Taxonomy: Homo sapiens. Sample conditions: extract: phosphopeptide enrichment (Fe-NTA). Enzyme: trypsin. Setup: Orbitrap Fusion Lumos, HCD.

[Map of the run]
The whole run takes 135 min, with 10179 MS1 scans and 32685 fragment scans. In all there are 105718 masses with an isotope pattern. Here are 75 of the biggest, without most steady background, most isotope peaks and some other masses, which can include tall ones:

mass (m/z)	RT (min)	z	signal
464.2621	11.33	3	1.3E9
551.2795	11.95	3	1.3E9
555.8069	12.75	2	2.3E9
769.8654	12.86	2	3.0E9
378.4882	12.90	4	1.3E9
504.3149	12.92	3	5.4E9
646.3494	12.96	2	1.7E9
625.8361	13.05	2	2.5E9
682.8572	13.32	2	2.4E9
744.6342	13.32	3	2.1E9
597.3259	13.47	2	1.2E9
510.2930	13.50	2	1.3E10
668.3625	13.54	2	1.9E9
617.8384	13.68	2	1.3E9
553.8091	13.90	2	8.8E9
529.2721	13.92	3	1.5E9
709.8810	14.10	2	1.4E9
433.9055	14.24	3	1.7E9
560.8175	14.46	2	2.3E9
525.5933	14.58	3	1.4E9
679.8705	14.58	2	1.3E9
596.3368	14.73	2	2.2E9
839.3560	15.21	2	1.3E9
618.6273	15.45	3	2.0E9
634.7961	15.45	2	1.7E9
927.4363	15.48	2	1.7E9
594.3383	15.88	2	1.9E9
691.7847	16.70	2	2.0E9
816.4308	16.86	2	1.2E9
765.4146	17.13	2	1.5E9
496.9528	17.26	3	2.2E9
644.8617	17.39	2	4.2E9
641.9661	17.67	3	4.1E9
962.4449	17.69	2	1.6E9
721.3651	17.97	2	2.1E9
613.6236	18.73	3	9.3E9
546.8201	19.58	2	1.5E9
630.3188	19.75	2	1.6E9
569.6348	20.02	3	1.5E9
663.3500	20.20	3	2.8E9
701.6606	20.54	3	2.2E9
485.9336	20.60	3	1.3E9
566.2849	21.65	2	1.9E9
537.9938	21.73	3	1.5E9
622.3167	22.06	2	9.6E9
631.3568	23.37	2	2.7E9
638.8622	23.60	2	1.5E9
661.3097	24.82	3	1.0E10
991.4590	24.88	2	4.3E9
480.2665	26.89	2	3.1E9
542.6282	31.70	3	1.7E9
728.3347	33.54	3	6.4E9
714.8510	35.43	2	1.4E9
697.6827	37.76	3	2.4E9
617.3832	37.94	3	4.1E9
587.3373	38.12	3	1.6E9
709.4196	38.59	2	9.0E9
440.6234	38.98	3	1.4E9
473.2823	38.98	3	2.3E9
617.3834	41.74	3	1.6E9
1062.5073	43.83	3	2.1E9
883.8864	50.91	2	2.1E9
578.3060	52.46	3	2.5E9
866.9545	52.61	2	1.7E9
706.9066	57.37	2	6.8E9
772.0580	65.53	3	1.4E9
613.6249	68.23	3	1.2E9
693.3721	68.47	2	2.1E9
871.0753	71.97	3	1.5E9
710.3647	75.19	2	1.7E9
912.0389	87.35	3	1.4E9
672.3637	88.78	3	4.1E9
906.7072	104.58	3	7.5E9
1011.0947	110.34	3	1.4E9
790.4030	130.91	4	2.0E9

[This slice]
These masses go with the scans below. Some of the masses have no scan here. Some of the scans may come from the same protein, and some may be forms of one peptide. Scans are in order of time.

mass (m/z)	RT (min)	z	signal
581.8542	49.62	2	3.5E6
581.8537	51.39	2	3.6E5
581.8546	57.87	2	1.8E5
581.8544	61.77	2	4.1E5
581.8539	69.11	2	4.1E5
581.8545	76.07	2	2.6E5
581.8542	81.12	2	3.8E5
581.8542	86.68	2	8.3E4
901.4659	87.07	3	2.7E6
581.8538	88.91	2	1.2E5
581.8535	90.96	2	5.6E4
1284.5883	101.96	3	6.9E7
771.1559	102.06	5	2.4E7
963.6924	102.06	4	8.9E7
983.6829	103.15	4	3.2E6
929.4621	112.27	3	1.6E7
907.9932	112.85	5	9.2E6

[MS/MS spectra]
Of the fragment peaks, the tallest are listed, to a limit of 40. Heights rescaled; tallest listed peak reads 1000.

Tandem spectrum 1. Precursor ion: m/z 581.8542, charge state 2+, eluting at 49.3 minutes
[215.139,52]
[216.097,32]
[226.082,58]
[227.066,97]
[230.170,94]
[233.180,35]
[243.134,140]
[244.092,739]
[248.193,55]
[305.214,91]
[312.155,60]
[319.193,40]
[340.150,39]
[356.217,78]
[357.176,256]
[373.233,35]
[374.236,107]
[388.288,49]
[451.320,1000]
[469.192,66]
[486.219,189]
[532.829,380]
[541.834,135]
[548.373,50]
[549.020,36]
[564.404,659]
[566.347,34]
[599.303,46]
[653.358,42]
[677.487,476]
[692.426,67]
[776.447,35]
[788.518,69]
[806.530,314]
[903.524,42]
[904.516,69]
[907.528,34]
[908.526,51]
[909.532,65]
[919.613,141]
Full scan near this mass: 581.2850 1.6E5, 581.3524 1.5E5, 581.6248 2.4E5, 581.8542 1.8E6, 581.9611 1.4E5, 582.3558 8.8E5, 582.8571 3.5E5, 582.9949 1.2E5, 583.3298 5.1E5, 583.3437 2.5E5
Top candidate: (+42.01)-ADSGLLLK(+304.21) - about even
From: Polynucleotide 5'-hydroxyl-kinase NOL9 (NOL9, Q5SY16), if the peptide is right
Identified fragments:
[215.139,52] <unknown>
[216.097,32] <unknown>
[226.082,58] <unknown>
[227.066,97] <unknown>
[230.170,94] <unknown>
[233.180,35] <unknown>
[243.134,140] <unknown>
[244.092,739] <unknown>
[248.193,55] <unknown>
[305.214,91] <cleaved tag>
[312.155,60] <unknown>
[319.193,40] <unknown>
[340.150,39] <unknown>
[356.217,78] <unknown>
[357.176,256] <unknown>
[373.233,35] <unknown>
[374.236,107] <unknown>
[388.288,49] <unknown>
[451.320,1000] <y1>
[469.192,66] <unknown>
[486.219,189] <b5>
[532.829,380] <unknown>
[541.834,135] <unknown>
[548.373,50] <unknown>
[549.020,36] <unknown>
[564.404,659] <y2>
[566.347,34] <unknown>
[599.303,46] <b6>
[653.358,42] <unknown>
[677.487,476] <y3>
[692.426,67] <unknown>
[776.447,35] <unknown>
[788.518,69] <unknown>
[806.530,314] <unknown>
[903.524,42] <unknown>
[904.516,69] <unknown>
[907.528,34] <unknown>
[908.526,51] <unknown>
[909.532,65] <unknown>
[919.613,141] <unknown>

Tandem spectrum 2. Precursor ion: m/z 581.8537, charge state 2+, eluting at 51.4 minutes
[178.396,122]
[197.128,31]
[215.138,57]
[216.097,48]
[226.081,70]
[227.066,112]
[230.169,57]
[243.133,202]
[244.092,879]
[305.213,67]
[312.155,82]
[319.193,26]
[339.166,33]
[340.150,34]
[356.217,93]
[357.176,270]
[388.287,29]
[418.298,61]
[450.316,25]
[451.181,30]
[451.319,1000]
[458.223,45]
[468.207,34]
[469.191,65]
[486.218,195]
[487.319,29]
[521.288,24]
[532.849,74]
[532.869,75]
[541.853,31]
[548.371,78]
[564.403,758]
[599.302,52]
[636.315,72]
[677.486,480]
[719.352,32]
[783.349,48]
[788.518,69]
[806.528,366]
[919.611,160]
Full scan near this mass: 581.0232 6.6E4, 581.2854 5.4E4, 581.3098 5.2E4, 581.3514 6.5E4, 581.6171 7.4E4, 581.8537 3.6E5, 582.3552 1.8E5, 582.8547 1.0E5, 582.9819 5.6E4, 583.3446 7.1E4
Top candidate: (+42.01)-ADSGLLLK(+304.21) - about even
From: Polynucleotide 5'-hydroxyl-kinase NOL9 (NOL9, Q5SY16), if the peptide is right
Identified fragments:
[178.396,122] <unknown>
[197.128,31] <unknown>
[215.138,57] <unknown>
[216.097,48] <unknown>
[226.081,70] <unknown>
[227.066,112] <unknown>
[230.169,57] <unknown>
[243.133,202] <unknown>
[244.092,879] <unknown>
[305.213,67] <cleaved tag>
[312.155,82] <unknown>
[319.193,26] <unknown>
[339.166,33] <unknown>
[340.150,34] <unknown>
[356.217,93] <unknown>
[357.176,270] <unknown>
[388.287,29] <unknown>
[418.298,61] <unknown>
[450.316,25] <unknown>
[451.181,30] <unknown>
[451.319,1000] <y1>
[458.223,45] <a5>
[468.207,34] <b5-H2O>
[469.191,65] <unknown>
[486.218,195] <b5>
[487.319,29] <unknown>
[521.288,24] <unknown>
[532.849,74] <unknown>
[532.869,75] <unknown>
[541.853,31] <unknown>
[548.371,78] <unknown>
[564.403,758] <y2>
[599.302,52] <b6>
[636.315,72] <unknown>
[677.486,480] <y3>
[719.352,32] <unknown>
[783.349,48] <unknown>
[788.518,69] <unknown>
[806.528,366] <unknown>
[919.611,160] <unknown>

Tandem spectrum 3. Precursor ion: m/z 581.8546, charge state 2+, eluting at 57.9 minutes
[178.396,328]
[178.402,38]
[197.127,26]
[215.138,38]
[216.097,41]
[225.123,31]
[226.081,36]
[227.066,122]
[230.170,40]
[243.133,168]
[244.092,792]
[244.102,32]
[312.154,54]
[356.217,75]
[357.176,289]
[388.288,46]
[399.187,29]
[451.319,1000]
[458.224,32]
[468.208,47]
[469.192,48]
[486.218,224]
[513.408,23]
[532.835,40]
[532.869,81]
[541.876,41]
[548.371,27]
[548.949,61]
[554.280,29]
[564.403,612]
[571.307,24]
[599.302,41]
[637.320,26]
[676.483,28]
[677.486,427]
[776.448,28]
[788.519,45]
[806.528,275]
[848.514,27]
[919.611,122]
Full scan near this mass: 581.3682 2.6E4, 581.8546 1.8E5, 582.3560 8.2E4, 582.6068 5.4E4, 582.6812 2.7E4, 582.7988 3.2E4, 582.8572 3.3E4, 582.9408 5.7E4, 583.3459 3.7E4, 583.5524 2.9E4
Top candidate: (+42.01)-ADSGLLLK(+304.21) - about even
From: Polynucleotide 5'-hydroxyl-kinase NOL9 (NOL9, Q5SY16), if the peptide is right
Identified fragments:
[178.396,328] <unknown>
[178.402,38] <unknown>
[197.127,26] <unknown>
[215.138,38] <unknown>
[216.097,41] <unknown>
[225.123,31] <unknown>
[226.081,36] <unknown>
[227.066,122] <unknown>
[230.170,40] <unknown>
[243.133,168] <unknown>
[244.092,792] <unknown>
[244.102,32] <unknown>
[312.154,54] <unknown>
[356.217,75] <unknown>
[357.176,289] <unknown>
[388.288,46] <unknown>
[399.187,29] <unknown>
[451.319,1000] <y1>
[458.224,32] <a5>
[468.208,47] <b5-H2O>
[469.192,48] <unknown>
[486.218,224] <b5>
[513.408,23] <unknown>
[532.835,40] <unknown>
[532.869,81] <unknown>
[541.876,41] <unknown>
[548.371,27] <unknown>
[548.949,61] <unknown>
[554.280,29] <unknown>
[564.403,612] <y2>
[571.307,24] <a6>
[599.302,41] <b6>
[637.320,26] <unknown>
[676.483,28] <unknown>
[677.486,427] <y3>
[776.448,28] <unknown>
[788.519,45] <unknown>
[806.528,275] <unknown>
[848.514,27] <unknown>
[919.611,122] <unknown>

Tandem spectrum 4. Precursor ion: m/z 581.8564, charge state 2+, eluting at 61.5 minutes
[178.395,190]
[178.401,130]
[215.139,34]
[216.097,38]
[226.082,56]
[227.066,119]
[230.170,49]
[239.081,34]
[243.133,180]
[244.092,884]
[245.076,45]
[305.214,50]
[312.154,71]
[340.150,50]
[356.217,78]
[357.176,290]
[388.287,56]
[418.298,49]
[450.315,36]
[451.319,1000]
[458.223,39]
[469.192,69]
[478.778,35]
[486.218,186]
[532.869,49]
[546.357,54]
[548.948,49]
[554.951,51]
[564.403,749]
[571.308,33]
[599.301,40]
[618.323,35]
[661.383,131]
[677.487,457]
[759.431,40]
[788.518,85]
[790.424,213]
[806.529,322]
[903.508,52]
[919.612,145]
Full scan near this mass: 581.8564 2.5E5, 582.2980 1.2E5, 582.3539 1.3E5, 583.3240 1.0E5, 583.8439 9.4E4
Top candidate: unidentified

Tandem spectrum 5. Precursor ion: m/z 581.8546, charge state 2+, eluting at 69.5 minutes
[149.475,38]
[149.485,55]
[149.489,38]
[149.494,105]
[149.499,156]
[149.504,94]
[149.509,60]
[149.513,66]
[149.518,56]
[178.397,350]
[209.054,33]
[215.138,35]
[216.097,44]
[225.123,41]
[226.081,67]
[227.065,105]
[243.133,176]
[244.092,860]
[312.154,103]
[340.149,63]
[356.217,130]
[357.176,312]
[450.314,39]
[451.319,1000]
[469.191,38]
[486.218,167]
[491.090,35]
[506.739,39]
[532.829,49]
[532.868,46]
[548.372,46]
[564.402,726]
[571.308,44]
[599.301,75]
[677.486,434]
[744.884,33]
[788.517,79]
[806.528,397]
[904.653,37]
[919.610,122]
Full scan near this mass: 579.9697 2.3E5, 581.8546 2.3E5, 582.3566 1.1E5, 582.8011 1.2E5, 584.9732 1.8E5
Top candidate: (+42.01)-ADSGLLLK(+304.21) - about even
From: Polynucleotide 5'-hydroxyl-kinase NOL9 (NOL9, Q5SY16), if the peptide is right
Identified fragments:
[149.475,38] <unknown>
[149.485,55] <unknown>
[149.489,38] <unknown>
[149.494,105] <unknown>
[149.499,156] <unknown>
[149.504,94] <unknown>
[149.509,60] <unknown>
[149.513,66] <unknown>
[149.518,56] <unknown>
[178.397,350] <unknown>
[209.054,33] <unknown>
[215.138,35] <unknown>
[216.097,44] <unknown>
[225.123,41] <unknown>
[226.081,67] <unknown>
[227.065,105] <unknown>
[243.133,176] <unknown>
[244.092,860] <unknown>
[312.154,103] <unknown>
[340.149,63] <unknown>
[356.217,130] <unknown>
[357.176,312] <unknown>
[450.314,39] <unknown>
[451.319,1000] <y1>
[469.191,38] <unknown>
[486.218,167] <b5>
[491.090,35] <unknown>
[506.739,39] <unknown>
[532.829,49] <unknown>
[532.868,46] <unknown>
[548.372,46] <unknown>
[564.402,726] <y2>
[571.308,44] <a6>
[599.301,75] <b6>
[677.486,434] <y3>
[744.884,33] <unknown>
[788.517,79] <unknown>
[806.528,397] <unknown>
[904.653,37] <unknown>
[919.610,122] <unknown>

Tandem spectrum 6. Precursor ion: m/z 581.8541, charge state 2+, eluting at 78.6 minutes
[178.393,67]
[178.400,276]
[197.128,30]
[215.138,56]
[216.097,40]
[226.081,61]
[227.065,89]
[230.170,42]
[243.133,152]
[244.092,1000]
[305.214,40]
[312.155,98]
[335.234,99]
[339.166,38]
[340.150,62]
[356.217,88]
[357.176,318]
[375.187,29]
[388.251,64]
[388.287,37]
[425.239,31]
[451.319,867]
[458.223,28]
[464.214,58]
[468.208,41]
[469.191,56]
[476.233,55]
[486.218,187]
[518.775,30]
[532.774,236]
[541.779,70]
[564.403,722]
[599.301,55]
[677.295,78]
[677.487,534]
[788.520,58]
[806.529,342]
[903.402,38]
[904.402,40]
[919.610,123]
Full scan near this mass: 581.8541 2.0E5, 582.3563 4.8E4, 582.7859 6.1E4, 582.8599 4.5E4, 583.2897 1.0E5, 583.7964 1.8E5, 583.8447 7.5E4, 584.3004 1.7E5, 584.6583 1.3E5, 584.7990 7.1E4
Top candidate: (+42.01)-ADSGLLLK(+304.21) - about even
From: Polynucleotide 5'-hydroxyl-kinase NOL9 (NOL9, Q5SY16), if the peptide is right
Identified fragments:
[178.393,67] <unknown>
[178.400,276] <unknown>
[197.128,30] <unknown>
[215.138,56] <unknown>
[216.097,40] <unknown>
[226.081,61] <unknown>
[227.065,89] <unknown>
[230.170,42] <unknown>
[243.133,152] <unknown>
[244.092,1000] <unknown>
[305.214,40] <cleaved tag>
[312.155,98] <unknown>
[335.234,99] <unknown>
[339.166,38] <unknown>
[340.150,62] <unknown>
[356.217,88] <unknown>
[357.176,318] <unknown>
[375.187,29] <unknown>
[388.251,64] <unknown>
[388.287,37] <unknown>
[425.239,31] <unknown>
[451.319,867] <y1>
[458.223,28] <a5>
[464.214,58] <unknown>
[468.208,41] <b5-H2O>
[469.191,56] <unknown>
[476.233,55] <unknown>
[486.218,187] <b5>
[518.775,30] <unknown>
[532.774,236] <unknown>
[541.779,70] <unknown>
[564.403,722] <y2>
[599.301,55] <b6>
[677.295,78] <unknown>
[677.487,534] <y3>
[788.520,58] <unknown>
[806.529,342] <unknown>
[903.402,38] <unknown>
[904.402,40] <unknown>
[919.610,123] <unknown>

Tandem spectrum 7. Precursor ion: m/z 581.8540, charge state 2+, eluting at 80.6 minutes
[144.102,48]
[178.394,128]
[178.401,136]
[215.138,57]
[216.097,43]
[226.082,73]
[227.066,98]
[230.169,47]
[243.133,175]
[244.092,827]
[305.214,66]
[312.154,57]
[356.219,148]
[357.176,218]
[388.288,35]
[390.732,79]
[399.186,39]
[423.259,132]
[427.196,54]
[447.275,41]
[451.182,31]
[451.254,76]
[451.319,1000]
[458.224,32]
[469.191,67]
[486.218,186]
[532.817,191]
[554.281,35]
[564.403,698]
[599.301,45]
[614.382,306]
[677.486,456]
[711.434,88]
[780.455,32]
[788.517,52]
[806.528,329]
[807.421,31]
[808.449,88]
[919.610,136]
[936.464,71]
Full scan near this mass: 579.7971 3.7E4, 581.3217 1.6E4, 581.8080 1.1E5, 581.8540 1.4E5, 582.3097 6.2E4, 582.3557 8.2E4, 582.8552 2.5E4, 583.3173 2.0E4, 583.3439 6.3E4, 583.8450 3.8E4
Top candidate: (+42.01)-ADSGLLLK(+304.21) - about even
From: Polynucleotide 5'-hydroxyl-kinase NOL9 (NOL9, Q5SY16), if the peptide is right
Identified fragments:
[144.102,48] <unknown>
[178.394,128] <unknown>
[178.401,136] <unknown>
[215.138,57] <unknown>
[216.097,43] <unknown>
[226.082,73] <unknown>
[227.066,98] <unknown>
[230.169,47] <unknown>
[243.133,175] <unknown>
[244.092,827] <unknown>
[305.214,66] <cleaved tag>
[312.154,57] <unknown>
[356.219,148] <unknown>
[357.176,218] <unknown>
[388.288,35] <unknown>
[390.732,79] <unknown>
[399.186,39] <unknown>
[423.259,132] <unknown>
[427.196,54] <unknown>
[447.275,41] <unknown>
[451.182,31] <unknown>
[451.254,76] <unknown>
[451.319,1000] <y1>
[458.224,32] <a5>
[469.191,67] <unknown>
[486.218,186] <b5>
[532.817,191] <unknown>
[554.281,35] <unknown>
[564.403,698] <y2>
[599.301,45] <b6>
[614.382,306] <unknown>
[677.486,456] <y3>
[711.434,88] <unknown>
[780.455,32] <unknown>
[788.517,52] <unknown>
[806.528,329] <unknown>
[807.421,31] <unknown>
[808.449,88] <unknown>
[919.610,136] <unknown>
[936.464,71] <unknown>

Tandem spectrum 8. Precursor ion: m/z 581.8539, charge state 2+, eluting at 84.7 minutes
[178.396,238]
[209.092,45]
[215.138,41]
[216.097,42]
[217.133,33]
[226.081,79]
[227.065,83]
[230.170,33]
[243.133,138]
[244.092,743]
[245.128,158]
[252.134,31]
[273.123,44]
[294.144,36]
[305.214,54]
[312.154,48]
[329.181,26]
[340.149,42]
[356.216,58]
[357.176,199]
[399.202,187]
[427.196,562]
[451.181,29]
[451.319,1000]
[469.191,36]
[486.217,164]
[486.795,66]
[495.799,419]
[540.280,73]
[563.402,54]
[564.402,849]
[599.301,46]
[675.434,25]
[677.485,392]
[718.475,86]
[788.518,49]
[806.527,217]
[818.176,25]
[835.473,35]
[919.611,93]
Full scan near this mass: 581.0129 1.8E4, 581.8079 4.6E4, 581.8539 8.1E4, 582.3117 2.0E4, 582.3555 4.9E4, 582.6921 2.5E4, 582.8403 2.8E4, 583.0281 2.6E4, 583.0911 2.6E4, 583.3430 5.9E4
Top candidate: (+42.01)-ADSGLLLK(+304.21) - about even
From: Polynucleotide 5'-hydroxyl-kinase NOL9 (NOL9, Q5SY16), if the peptide is right
Identified fragments:
[178.396,238] <unknown>
[209.092,45] <unknown>
[215.138,41] <unknown>
[216.097,42] <unknown>
[217.133,33] <unknown>
[226.081,79] <unknown>
[227.065,83] <unknown>
[230.170,33] <unknown>
[243.133,138] <unknown>
[244.092,743] <unknown>
[245.128,158] <unknown>
[252.134,31] <unknown>
[273.123,44] <unknown>
[294.144,36] <unknown>
[305.214,54] <cleaved tag>
[312.154,48] <unknown>
[329.181,26] <unknown>
[340.149,42] <unknown>
[356.216,58] <unknown>
[357.176,199] <unknown>
[399.202,187] <unknown>
[427.196,562] <unknown>
[451.181,29] <unknown>
[451.319,1000] <y1>
[469.191,36] <unknown>
[486.217,164] <b5>
[486.795,66] <unknown>
[495.799,419] <unknown>
[540.280,73] <unknown>
[563.402,54] <unknown>
[564.402,849] <y2>
[599.301,46] <b6>
[675.434,25] <unknown>
[677.485,392] <y3>
[718.475,86] <unknown>
[788.518,49] <unknown>
[806.527,217] <unknown>
[818.176,25] <unknown>
[835.473,35] <unknown>
[919.611,93] <unknown>

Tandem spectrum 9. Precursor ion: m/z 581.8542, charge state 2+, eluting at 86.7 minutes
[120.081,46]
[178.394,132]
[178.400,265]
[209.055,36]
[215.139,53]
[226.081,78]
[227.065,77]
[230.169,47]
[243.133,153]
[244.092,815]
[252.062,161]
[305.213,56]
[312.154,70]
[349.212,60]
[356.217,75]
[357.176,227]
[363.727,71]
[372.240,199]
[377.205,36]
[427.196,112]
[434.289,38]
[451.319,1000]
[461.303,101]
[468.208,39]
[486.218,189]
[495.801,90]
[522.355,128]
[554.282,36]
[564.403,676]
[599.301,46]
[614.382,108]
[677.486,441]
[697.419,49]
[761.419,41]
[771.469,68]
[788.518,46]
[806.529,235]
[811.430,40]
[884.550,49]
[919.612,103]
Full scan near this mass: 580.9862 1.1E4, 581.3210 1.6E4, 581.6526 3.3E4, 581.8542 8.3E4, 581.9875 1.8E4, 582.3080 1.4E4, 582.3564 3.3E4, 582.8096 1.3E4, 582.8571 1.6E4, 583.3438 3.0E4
Top candidate: (+42.01)-ADSGLLLK(+304.21) - about even
From: Polynucleotide 5'-hydroxyl-kinase NOL9 (NOL9, Q5SY16), if the peptide is right
Identified fragments:
[120.081,46] <unknown>
[178.394,132] <unknown>
[178.400,265] <unknown>
[209.055,36] <unknown>
[215.139,53] <unknown>
[226.081,78] <unknown>
[227.065,77] <unknown>
[230.169,47] <unknown>
[243.133,153] <unknown>
[244.092,815] <unknown>
[252.062,161] <unknown>
[305.213,56] <cleaved tag>
[312.154,70] <unknown>
[349.212,60] <unknown>
[356.217,75] <unknown>
[357.176,227] <unknown>
[363.727,71] <unknown>
[372.240,199] <unknown>
[377.205,36] <unknown>
[427.196,112] <unknown>
[434.289,38] <y1-NH3>
[451.319,1000] <y1>
[461.303,101] <unknown>
[468.208,39] <b5-H2O>
[486.218,189] <b5>
[495.801,90] <unknown>
[522.355,128] <unknown>
[554.282,36] <unknown>
[564.403,676] <y2>
[599.301,46] <b6>
[614.382,108] <unknown>
[677.486,441] <y3>
[697.419,49] <unknown>
[761.419,41] <unknown>
[771.469,68] <unknown>
[788.518,46] <unknown>
[806.529,235] <unknown>
[811.430,40] <unknown>
[884.550,49] <unknown>
[919.612,103] <unknown>

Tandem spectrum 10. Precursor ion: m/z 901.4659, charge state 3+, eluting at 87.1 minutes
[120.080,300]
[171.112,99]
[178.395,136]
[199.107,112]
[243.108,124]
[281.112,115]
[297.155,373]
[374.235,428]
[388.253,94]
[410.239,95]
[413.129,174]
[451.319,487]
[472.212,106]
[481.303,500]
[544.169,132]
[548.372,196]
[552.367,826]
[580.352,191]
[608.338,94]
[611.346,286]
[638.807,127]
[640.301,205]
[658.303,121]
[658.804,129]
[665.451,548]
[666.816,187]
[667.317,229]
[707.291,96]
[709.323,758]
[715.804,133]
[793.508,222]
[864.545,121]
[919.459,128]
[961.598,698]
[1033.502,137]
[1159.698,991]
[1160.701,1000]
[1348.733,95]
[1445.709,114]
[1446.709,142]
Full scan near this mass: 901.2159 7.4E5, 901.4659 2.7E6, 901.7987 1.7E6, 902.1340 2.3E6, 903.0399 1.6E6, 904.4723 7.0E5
Top candidate: (+304.21)-S(+79.97)PAS(+79.97)PLNNQGIPTPAQLTK(+304.21) - almost certain
From: BTB/POZ domain-containing protein KCTD1 (KCTD1, Q719H9)
Identified fragments:
[120.080,300] <unknown>
[171.112,99] <int. GI>
[178.395,136] <unknown>
[199.107,112] <int. PT>
[243.108,124] <int. NQ>
[281.112,115] <unknown>
[297.155,373] <int. PAQ>
[374.235,428] <unknown>
[388.253,94] <y4-H2O^2+>
[410.239,95] <int. PAQL>
[413.129,174] <unknown>
[451.319,487] <y1>
[472.212,106] <b1>
[481.303,500] <y6^2+>
[544.169,132] <unknown>
[548.372,196] <unknown>
[552.367,826] <y2>
[580.352,191] <y8^2+>
[608.338,94] <int. PTPAQL>
[611.346,286] <unknown>
[638.807,127] <unknown>
[640.301,205] <b3>
[658.303,121] <unknown>
[658.804,129] <unknown>
[665.451,548] <y3>
[666.816,187] <unknown>
[667.317,229] <unknown>
[707.291,96] <unknown>
[709.323,758] <b4-H3PO4>
[715.804,133] <unknown>
[793.508,222] <y4>
[864.545,121] <y5>
[919.459,128] <b6-H3PO4>
[961.598,698] <y6>
[1033.502,137] <b7-H3PO4>
[1159.698,991] <y8>
[1160.701,1000] <y8 isotope>
[1348.733,95] <unknown>
[1445.709,114] <b11-H3PO4>
[1446.709,142] <b11-H3PO4 isotope>

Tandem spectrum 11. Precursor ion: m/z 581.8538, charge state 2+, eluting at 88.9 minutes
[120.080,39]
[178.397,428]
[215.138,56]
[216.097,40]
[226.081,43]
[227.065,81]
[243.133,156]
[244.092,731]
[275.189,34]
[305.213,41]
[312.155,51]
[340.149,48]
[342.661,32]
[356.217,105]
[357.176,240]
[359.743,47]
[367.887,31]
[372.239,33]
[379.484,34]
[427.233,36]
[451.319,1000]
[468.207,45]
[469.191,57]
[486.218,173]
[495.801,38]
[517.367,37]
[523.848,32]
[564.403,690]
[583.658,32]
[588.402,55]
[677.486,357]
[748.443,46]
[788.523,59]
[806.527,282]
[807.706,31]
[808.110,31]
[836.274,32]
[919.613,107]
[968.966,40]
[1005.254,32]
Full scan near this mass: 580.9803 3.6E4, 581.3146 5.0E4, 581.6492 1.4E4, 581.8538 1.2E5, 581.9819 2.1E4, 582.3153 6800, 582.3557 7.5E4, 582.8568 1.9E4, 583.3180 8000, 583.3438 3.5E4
Top candidate: (+42.01)-ADSGLLLK(+304.21) - about even
From: Polynucleotide 5'-hydroxyl-kinase NOL9 (NOL9, Q5SY16), if the peptide is right
Identified fragments:
[120.080,39] <unknown>
[178.397,428] <unknown>
[215.138,56] <unknown>
[216.097,40] <unknown>
[226.081,43] <unknown>
[227.065,81] <unknown>
[243.133,156] <unknown>
[244.092,731] <unknown>
[275.189,34] <unknown>
[305.213,41] <cleaved tag>
[312.155,51] <unknown>
[340.149,48] <unknown>
[342.661,32] <unknown>
[356.217,105] <unknown>
[357.176,240] <unknown>
[359.743,47] <unknown>
[367.887,31] <unknown>
[372.239,33] <unknown>
[379.484,34] <unknown>
[427.233,36] <unknown>
[451.319,1000] <y1>
[468.207,45] <b5-H2O>
[469.191,57] <unknown>
[486.218,173] <b5>
[495.801,38] <unknown>
[517.367,37] <unknown>
[523.848,32] <unknown>
[564.403,690] <y2>
[583.658,32] <unknown>
[588.402,55] <unknown>
[677.486,357] <y3>
[748.443,46] <unknown>
[788.523,59] <unknown>
[806.527,282] <unknown>
[807.706,31] <unknown>
[808.110,31] <unknown>
[836.274,32] <unknown>
[919.613,107] <unknown>
[968.966,40] <unknown>
[1005.254,32] <unknown>

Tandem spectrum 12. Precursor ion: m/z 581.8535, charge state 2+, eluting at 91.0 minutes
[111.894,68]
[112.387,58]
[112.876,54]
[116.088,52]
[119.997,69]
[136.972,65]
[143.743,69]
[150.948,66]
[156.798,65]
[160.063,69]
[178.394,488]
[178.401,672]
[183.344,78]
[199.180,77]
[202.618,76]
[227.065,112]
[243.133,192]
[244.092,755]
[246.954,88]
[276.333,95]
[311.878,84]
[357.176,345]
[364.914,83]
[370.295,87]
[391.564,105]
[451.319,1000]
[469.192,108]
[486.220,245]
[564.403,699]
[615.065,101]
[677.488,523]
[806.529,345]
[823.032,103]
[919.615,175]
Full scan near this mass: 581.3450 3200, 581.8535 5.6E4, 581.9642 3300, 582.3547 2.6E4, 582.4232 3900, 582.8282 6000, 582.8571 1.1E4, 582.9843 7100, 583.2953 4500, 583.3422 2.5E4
Top candidate: (+42.01)-ADSGLLLK(+304.21) - about even
From: Polynucleotide 5'-hydroxyl-kinase NOL9 (NOL9, Q5SY16), if the peptide is right
Identified fragments:
[111.894,68] <unknown>
[112.387,58] <unknown>
[112.876,54] <unknown>
[116.088,52] <unknown>
[119.997,69] <unknown>
[136.972,65] <unknown>
[143.743,69] <unknown>
[150.948,66] <unknown>
[156.798,65] <unknown>
[160.063,69] <unknown>
[178.394,488] <unknown>
[178.401,672] <unknown>
[183.344,78] <unknown>
[199.180,77] <unknown>
[202.618,76] <unknown>
[227.065,112] <unknown>
[243.133,192] <unknown>
[244.092,755] <unknown>
[246.954,88] <unknown>
[276.333,95] <unknown>
[311.878,84] <unknown>
[357.176,345] <unknown>
[364.914,83] <unknown>
[370.295,87] <unknown>
[391.564,105] <unknown>
[451.319,1000] <y1>
[469.192,108] <unknown>
[486.220,245] <b5>
[564.403,699] <y2>
[615.065,101] <unknown>
[677.488,523] <y3>
[806.529,345] <unknown>
[823.032,103] <unknown>
[919.615,175] <unknown>

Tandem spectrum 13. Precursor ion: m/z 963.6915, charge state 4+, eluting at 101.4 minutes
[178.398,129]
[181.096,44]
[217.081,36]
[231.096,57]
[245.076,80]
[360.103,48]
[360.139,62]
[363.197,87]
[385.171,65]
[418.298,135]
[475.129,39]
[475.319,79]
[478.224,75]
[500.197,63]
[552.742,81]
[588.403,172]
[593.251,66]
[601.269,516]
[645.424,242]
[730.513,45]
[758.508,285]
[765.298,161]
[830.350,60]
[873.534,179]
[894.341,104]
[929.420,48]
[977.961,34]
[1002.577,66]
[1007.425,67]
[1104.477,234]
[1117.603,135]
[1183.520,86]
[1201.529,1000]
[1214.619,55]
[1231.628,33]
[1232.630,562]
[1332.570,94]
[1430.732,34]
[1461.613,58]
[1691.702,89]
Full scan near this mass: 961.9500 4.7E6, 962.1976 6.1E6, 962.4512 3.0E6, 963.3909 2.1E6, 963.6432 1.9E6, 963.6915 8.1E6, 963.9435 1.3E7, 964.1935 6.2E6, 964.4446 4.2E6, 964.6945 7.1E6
Top candidate: (+304.21)-LGLGIDEDDPTADDTSAAVTEEMPPLEGDDDTSR - almost certain
From: Heat shock protein HSP 90-alpha (HSP90AA1, P07900)
Identified fragments:
[178.398,129] <unknown>
[181.096,44] <unknown>
[217.081,36] <int. DT>
[231.096,57] <int. TE>
[245.076,80] <int. DE>
[360.103,48] <int. DED>
[360.139,62] <int. TEE>
[363.197,87] <y3>
[385.171,65] <int. DPTA>
[418.298,135] <b1>
[475.129,39] <int. DEDD>
[475.319,79] <b2>
[478.224,75] <y4>
[500.197,63] <int. PTADD>
[552.742,81] <y10^2+>
[588.403,172] <b3>
[593.251,66] <y5>
[601.269,516] <y11^2+>
[645.424,242] <b4>
[730.513,45] <a5>
[758.508,285] <b5>
[765.298,161] <y7>
[830.350,60] <unknown>
[873.534,179] <b6>
[894.341,104] <y8>
[929.420,48] <unknown>
[977.961,34] <unknown>
[1002.577,66] <b7>
[1007.425,67] <y9>
[1104.477,234] <y10>
[1117.603,135] <b8>
[1183.520,86] <y11-H2O>
[1201.529,1000] <y11>
[1214.619,55] <b9-H2O>
[1231.628,33] <unknown>
[1232.630,562] <b9>
[1332.570,94] <y12>
[1430.732,34] <b11>
[1461.613,58] <y13>
[1691.702,89] <y15>

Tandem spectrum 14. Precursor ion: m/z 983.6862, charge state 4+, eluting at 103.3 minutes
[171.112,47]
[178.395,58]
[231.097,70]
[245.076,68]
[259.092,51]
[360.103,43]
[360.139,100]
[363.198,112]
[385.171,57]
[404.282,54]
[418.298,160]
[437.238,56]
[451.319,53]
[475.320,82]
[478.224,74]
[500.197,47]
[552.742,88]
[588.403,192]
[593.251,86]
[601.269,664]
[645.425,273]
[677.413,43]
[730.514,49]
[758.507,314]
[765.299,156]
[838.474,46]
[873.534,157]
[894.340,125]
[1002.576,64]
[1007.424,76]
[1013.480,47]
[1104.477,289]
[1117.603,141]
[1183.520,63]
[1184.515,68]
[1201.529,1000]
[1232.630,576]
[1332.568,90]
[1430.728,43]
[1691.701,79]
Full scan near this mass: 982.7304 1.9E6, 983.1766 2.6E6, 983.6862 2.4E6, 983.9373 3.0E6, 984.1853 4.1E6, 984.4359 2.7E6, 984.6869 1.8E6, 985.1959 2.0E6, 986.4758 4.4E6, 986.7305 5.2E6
Relative to scan 13, the neutral mass is about 79.98 Da heavier. Shared peaks include scan 13's y8, y9, y10, y10^2+, y11, y11^2+, y12 and y15.
Top candidate: (+304.21)-LGLGIDEDDPTADDTS(+79.97)AAVTEEMPPLEGDDDTSR - more likely than not / (+304.21)-LGLGIDEDDPTADDT(+79.97)SAAVTEEMPPLEGDDDTSR - less likely
From: Heat shock protein HSP 90-alpha (HSP90AA1, P07900)
Identified fragments for the leading candidate:
[171.112,47] <int. GL>
[178.395,58] <unknown>
[231.097,70] <int. TE>
[245.076,68] <int. DE>
[259.092,51] <int. EE>
[360.103,43] <int. DED>
[360.139,100] <int. TEE>
[363.198,112] <y3>
[385.171,57] <int. DPTA>
[404.282,54] <unknown>
[418.298,160] <b1>
[437.238,56] <int. PPLE>
[451.319,53] <unknown>
[475.320,82] <b2>
[478.224,74] <y4>
[500.197,47] <int. PTADD>
[552.742,88] <y10^2+>
[588.403,192] <b3>
[593.251,86] <y5>
[601.269,664] <y11^2+>
[645.425,273] <b4>
[677.413,43] <unknown>
[730.514,49] <a5>
[758.507,314] <b5>
[765.299,156] <y7>
[838.474,46] <unknown>
[873.534,157] <b6>
[894.340,125] <y8>
[1002.576,64] <b7>
[1007.424,76] <y9>
[1013.480,47] <unknown>
[1104.477,289] <y10>
[1117.603,141] <b8>
[1183.520,63] <y11-H2O>
[1184.515,68] <y11-H2O isotope>
[1201.529,1000] <y11>
[1232.630,576] <b9>
[1332.568,90] <y12>
[1430.728,43] <b11>
[1691.701,79] <y15>

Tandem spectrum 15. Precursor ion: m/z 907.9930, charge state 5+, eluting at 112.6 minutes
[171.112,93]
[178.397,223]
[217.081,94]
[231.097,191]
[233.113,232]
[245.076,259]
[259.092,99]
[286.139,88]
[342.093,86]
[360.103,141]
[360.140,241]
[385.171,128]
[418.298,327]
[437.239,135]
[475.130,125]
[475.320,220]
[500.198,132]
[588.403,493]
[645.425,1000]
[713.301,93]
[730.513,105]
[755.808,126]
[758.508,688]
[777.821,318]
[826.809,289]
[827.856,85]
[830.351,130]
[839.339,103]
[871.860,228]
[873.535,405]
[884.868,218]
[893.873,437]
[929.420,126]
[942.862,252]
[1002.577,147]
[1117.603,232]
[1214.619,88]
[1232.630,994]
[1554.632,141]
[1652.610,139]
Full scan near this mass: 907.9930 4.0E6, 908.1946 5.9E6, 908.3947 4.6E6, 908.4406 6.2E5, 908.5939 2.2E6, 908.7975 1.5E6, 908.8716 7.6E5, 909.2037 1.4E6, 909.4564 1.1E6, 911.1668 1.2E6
Top candidate: (+304.21)-LGLGIDEDDPTADDTSAAVTEEMPPLEGDDDTS(+79.97)RMEEVD selected as M+1 - more likely than not / (+304.21)-LGLGIDEDDPTADDTSAAVTEEMPPLEGDDDT(+79.97)SRMEEVD selected as M+1 - less likely
From: Heat shock protein HSP 90-alpha (HSP90AA1, P07900)
Identified fragments for the leading candidate:
[171.112,93] <int. GL>
[178.397,223] <unknown>
[217.081,94] <int. DT>
[231.097,191] <int. TE>
[233.113,232] <y2>
[245.076,259] <int. DE>
[259.092,99] <int. EE>
[286.139,88] <int. GID>
[342.093,86] <int. DED-H2O>
[360.103,141] <int. DED>
[360.140,241] <int. TEE>
[385.171,128] <int. DPTA>
[418.298,327] <b1>
[437.239,135] <int. PPLE>
[475.130,125] <int. DEDD>
[475.320,220] <b2>
[500.198,132] <int. PTADD>
[588.403,493] <b3>
[645.425,1000] <b4>
[713.301,93] <unknown>
[730.513,105] <a5>
[755.808,126] <unknown>
[758.508,688] <b5>
[777.821,318] <unknown>
[826.809,289] <unknown>
[827.856,85] <unknown>
[830.351,130] <unknown>
[839.339,103] <unknown>
[871.860,228] <unknown>
[873.535,405] <b6>
[884.868,218] <unknown>
[893.873,437] <y16-H3PO4^2+>
[929.420,126] <unknown>
[942.862,252] <y16^2+>
[1002.577,147] <b7>
[1117.603,232] <b8>
[1214.619,88] <b9-H2O>
[1232.630,994] <b9>
[1554.632,141] <y29-H3PO4^2+>
[1652.610,139] <unknown>

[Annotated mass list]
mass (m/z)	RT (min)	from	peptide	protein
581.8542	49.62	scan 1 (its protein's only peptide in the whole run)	(+42.01)-ADSGLLLK(+304.21) (uncertain)	NOL9, if the peptide is right (rests on one peptide)
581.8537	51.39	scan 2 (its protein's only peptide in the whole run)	(+42.01)-ADSGLLLK(+304.21) (uncertain)	NOL9, if the peptide is right (rests on one peptide)
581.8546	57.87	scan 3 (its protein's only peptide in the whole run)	(+42.01)-ADSGLLLK(+304.21) (only a guess)	NOL9, if the peptide is right (rests on one peptide)
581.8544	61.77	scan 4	unknown	-
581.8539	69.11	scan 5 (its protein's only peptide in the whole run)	(+42.01)-ADSGLLLK(+304.21) (only a guess)	NOL9, if the peptide is right (rests on one peptide)
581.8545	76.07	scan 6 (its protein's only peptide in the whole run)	(+42.01)-ADSGLLLK(+304.21) (uncertain)	NOL9, if the peptide is right (rests on one peptide)
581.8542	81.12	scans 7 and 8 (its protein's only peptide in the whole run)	(+42.01)-ADSGLLLK(+304.21) (uncertain)	NOL9, if the peptide is right (rests on one peptide)
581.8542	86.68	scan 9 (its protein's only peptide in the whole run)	(+42.01)-ADSGLLLK(+304.21) (uncertain)	NOL9, if the peptide is right (rests on one peptide)
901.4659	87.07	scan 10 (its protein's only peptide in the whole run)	(+304.21)-S(+79.97)PAS(+79.97)PLNNQGIPTPAQLTK(+304.21)	KCTD1 (rests on one peptide)
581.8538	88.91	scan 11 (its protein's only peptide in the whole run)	(+42.01)-ADSGLLLK(+304.21) (only a guess)	NOL9, if the peptide is right (rests on one peptide)
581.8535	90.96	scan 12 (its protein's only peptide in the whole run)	(+42.01)-ADSGLLLK(+304.21) (uncertain)	NOL9, if the peptide is right (rests on one peptide)
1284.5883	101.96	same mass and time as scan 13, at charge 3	(+304.21)-LGLGIDEDDPTADDTSAAVTEEMPPLEGDDDTSR	HSP90AA1
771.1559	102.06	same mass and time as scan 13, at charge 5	(+304.21)-LGLGIDEDDPTADDTSAAVTEEMPPLEGDDDTSR	HSP90AA1
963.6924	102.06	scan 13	(+304.21)-LGLGIDEDDPTADDTSAAVTEEMPPLEGDDDTSR	HSP90AA1
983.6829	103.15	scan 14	(+304.21)-LGLGIDEDDPTADDTS(+79.97)AAVTEEMPPLEGDDDTSR (site uncertain)	HSP90AA1
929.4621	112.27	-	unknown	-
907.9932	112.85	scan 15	(+304.21)-LGLGIDEDDPTADDTSAAVTEEMPPLEGDDDTS(+79.97)RMEEVD selected as M+1 (site uncertain)	HSP90AA1

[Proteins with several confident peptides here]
- Scans 13, 14 and 15: 2 peptides of Heat shock protein HSP 90-alpha (HSP90AA1, P07900). These scans cover residues 694-732 of its 732 residues.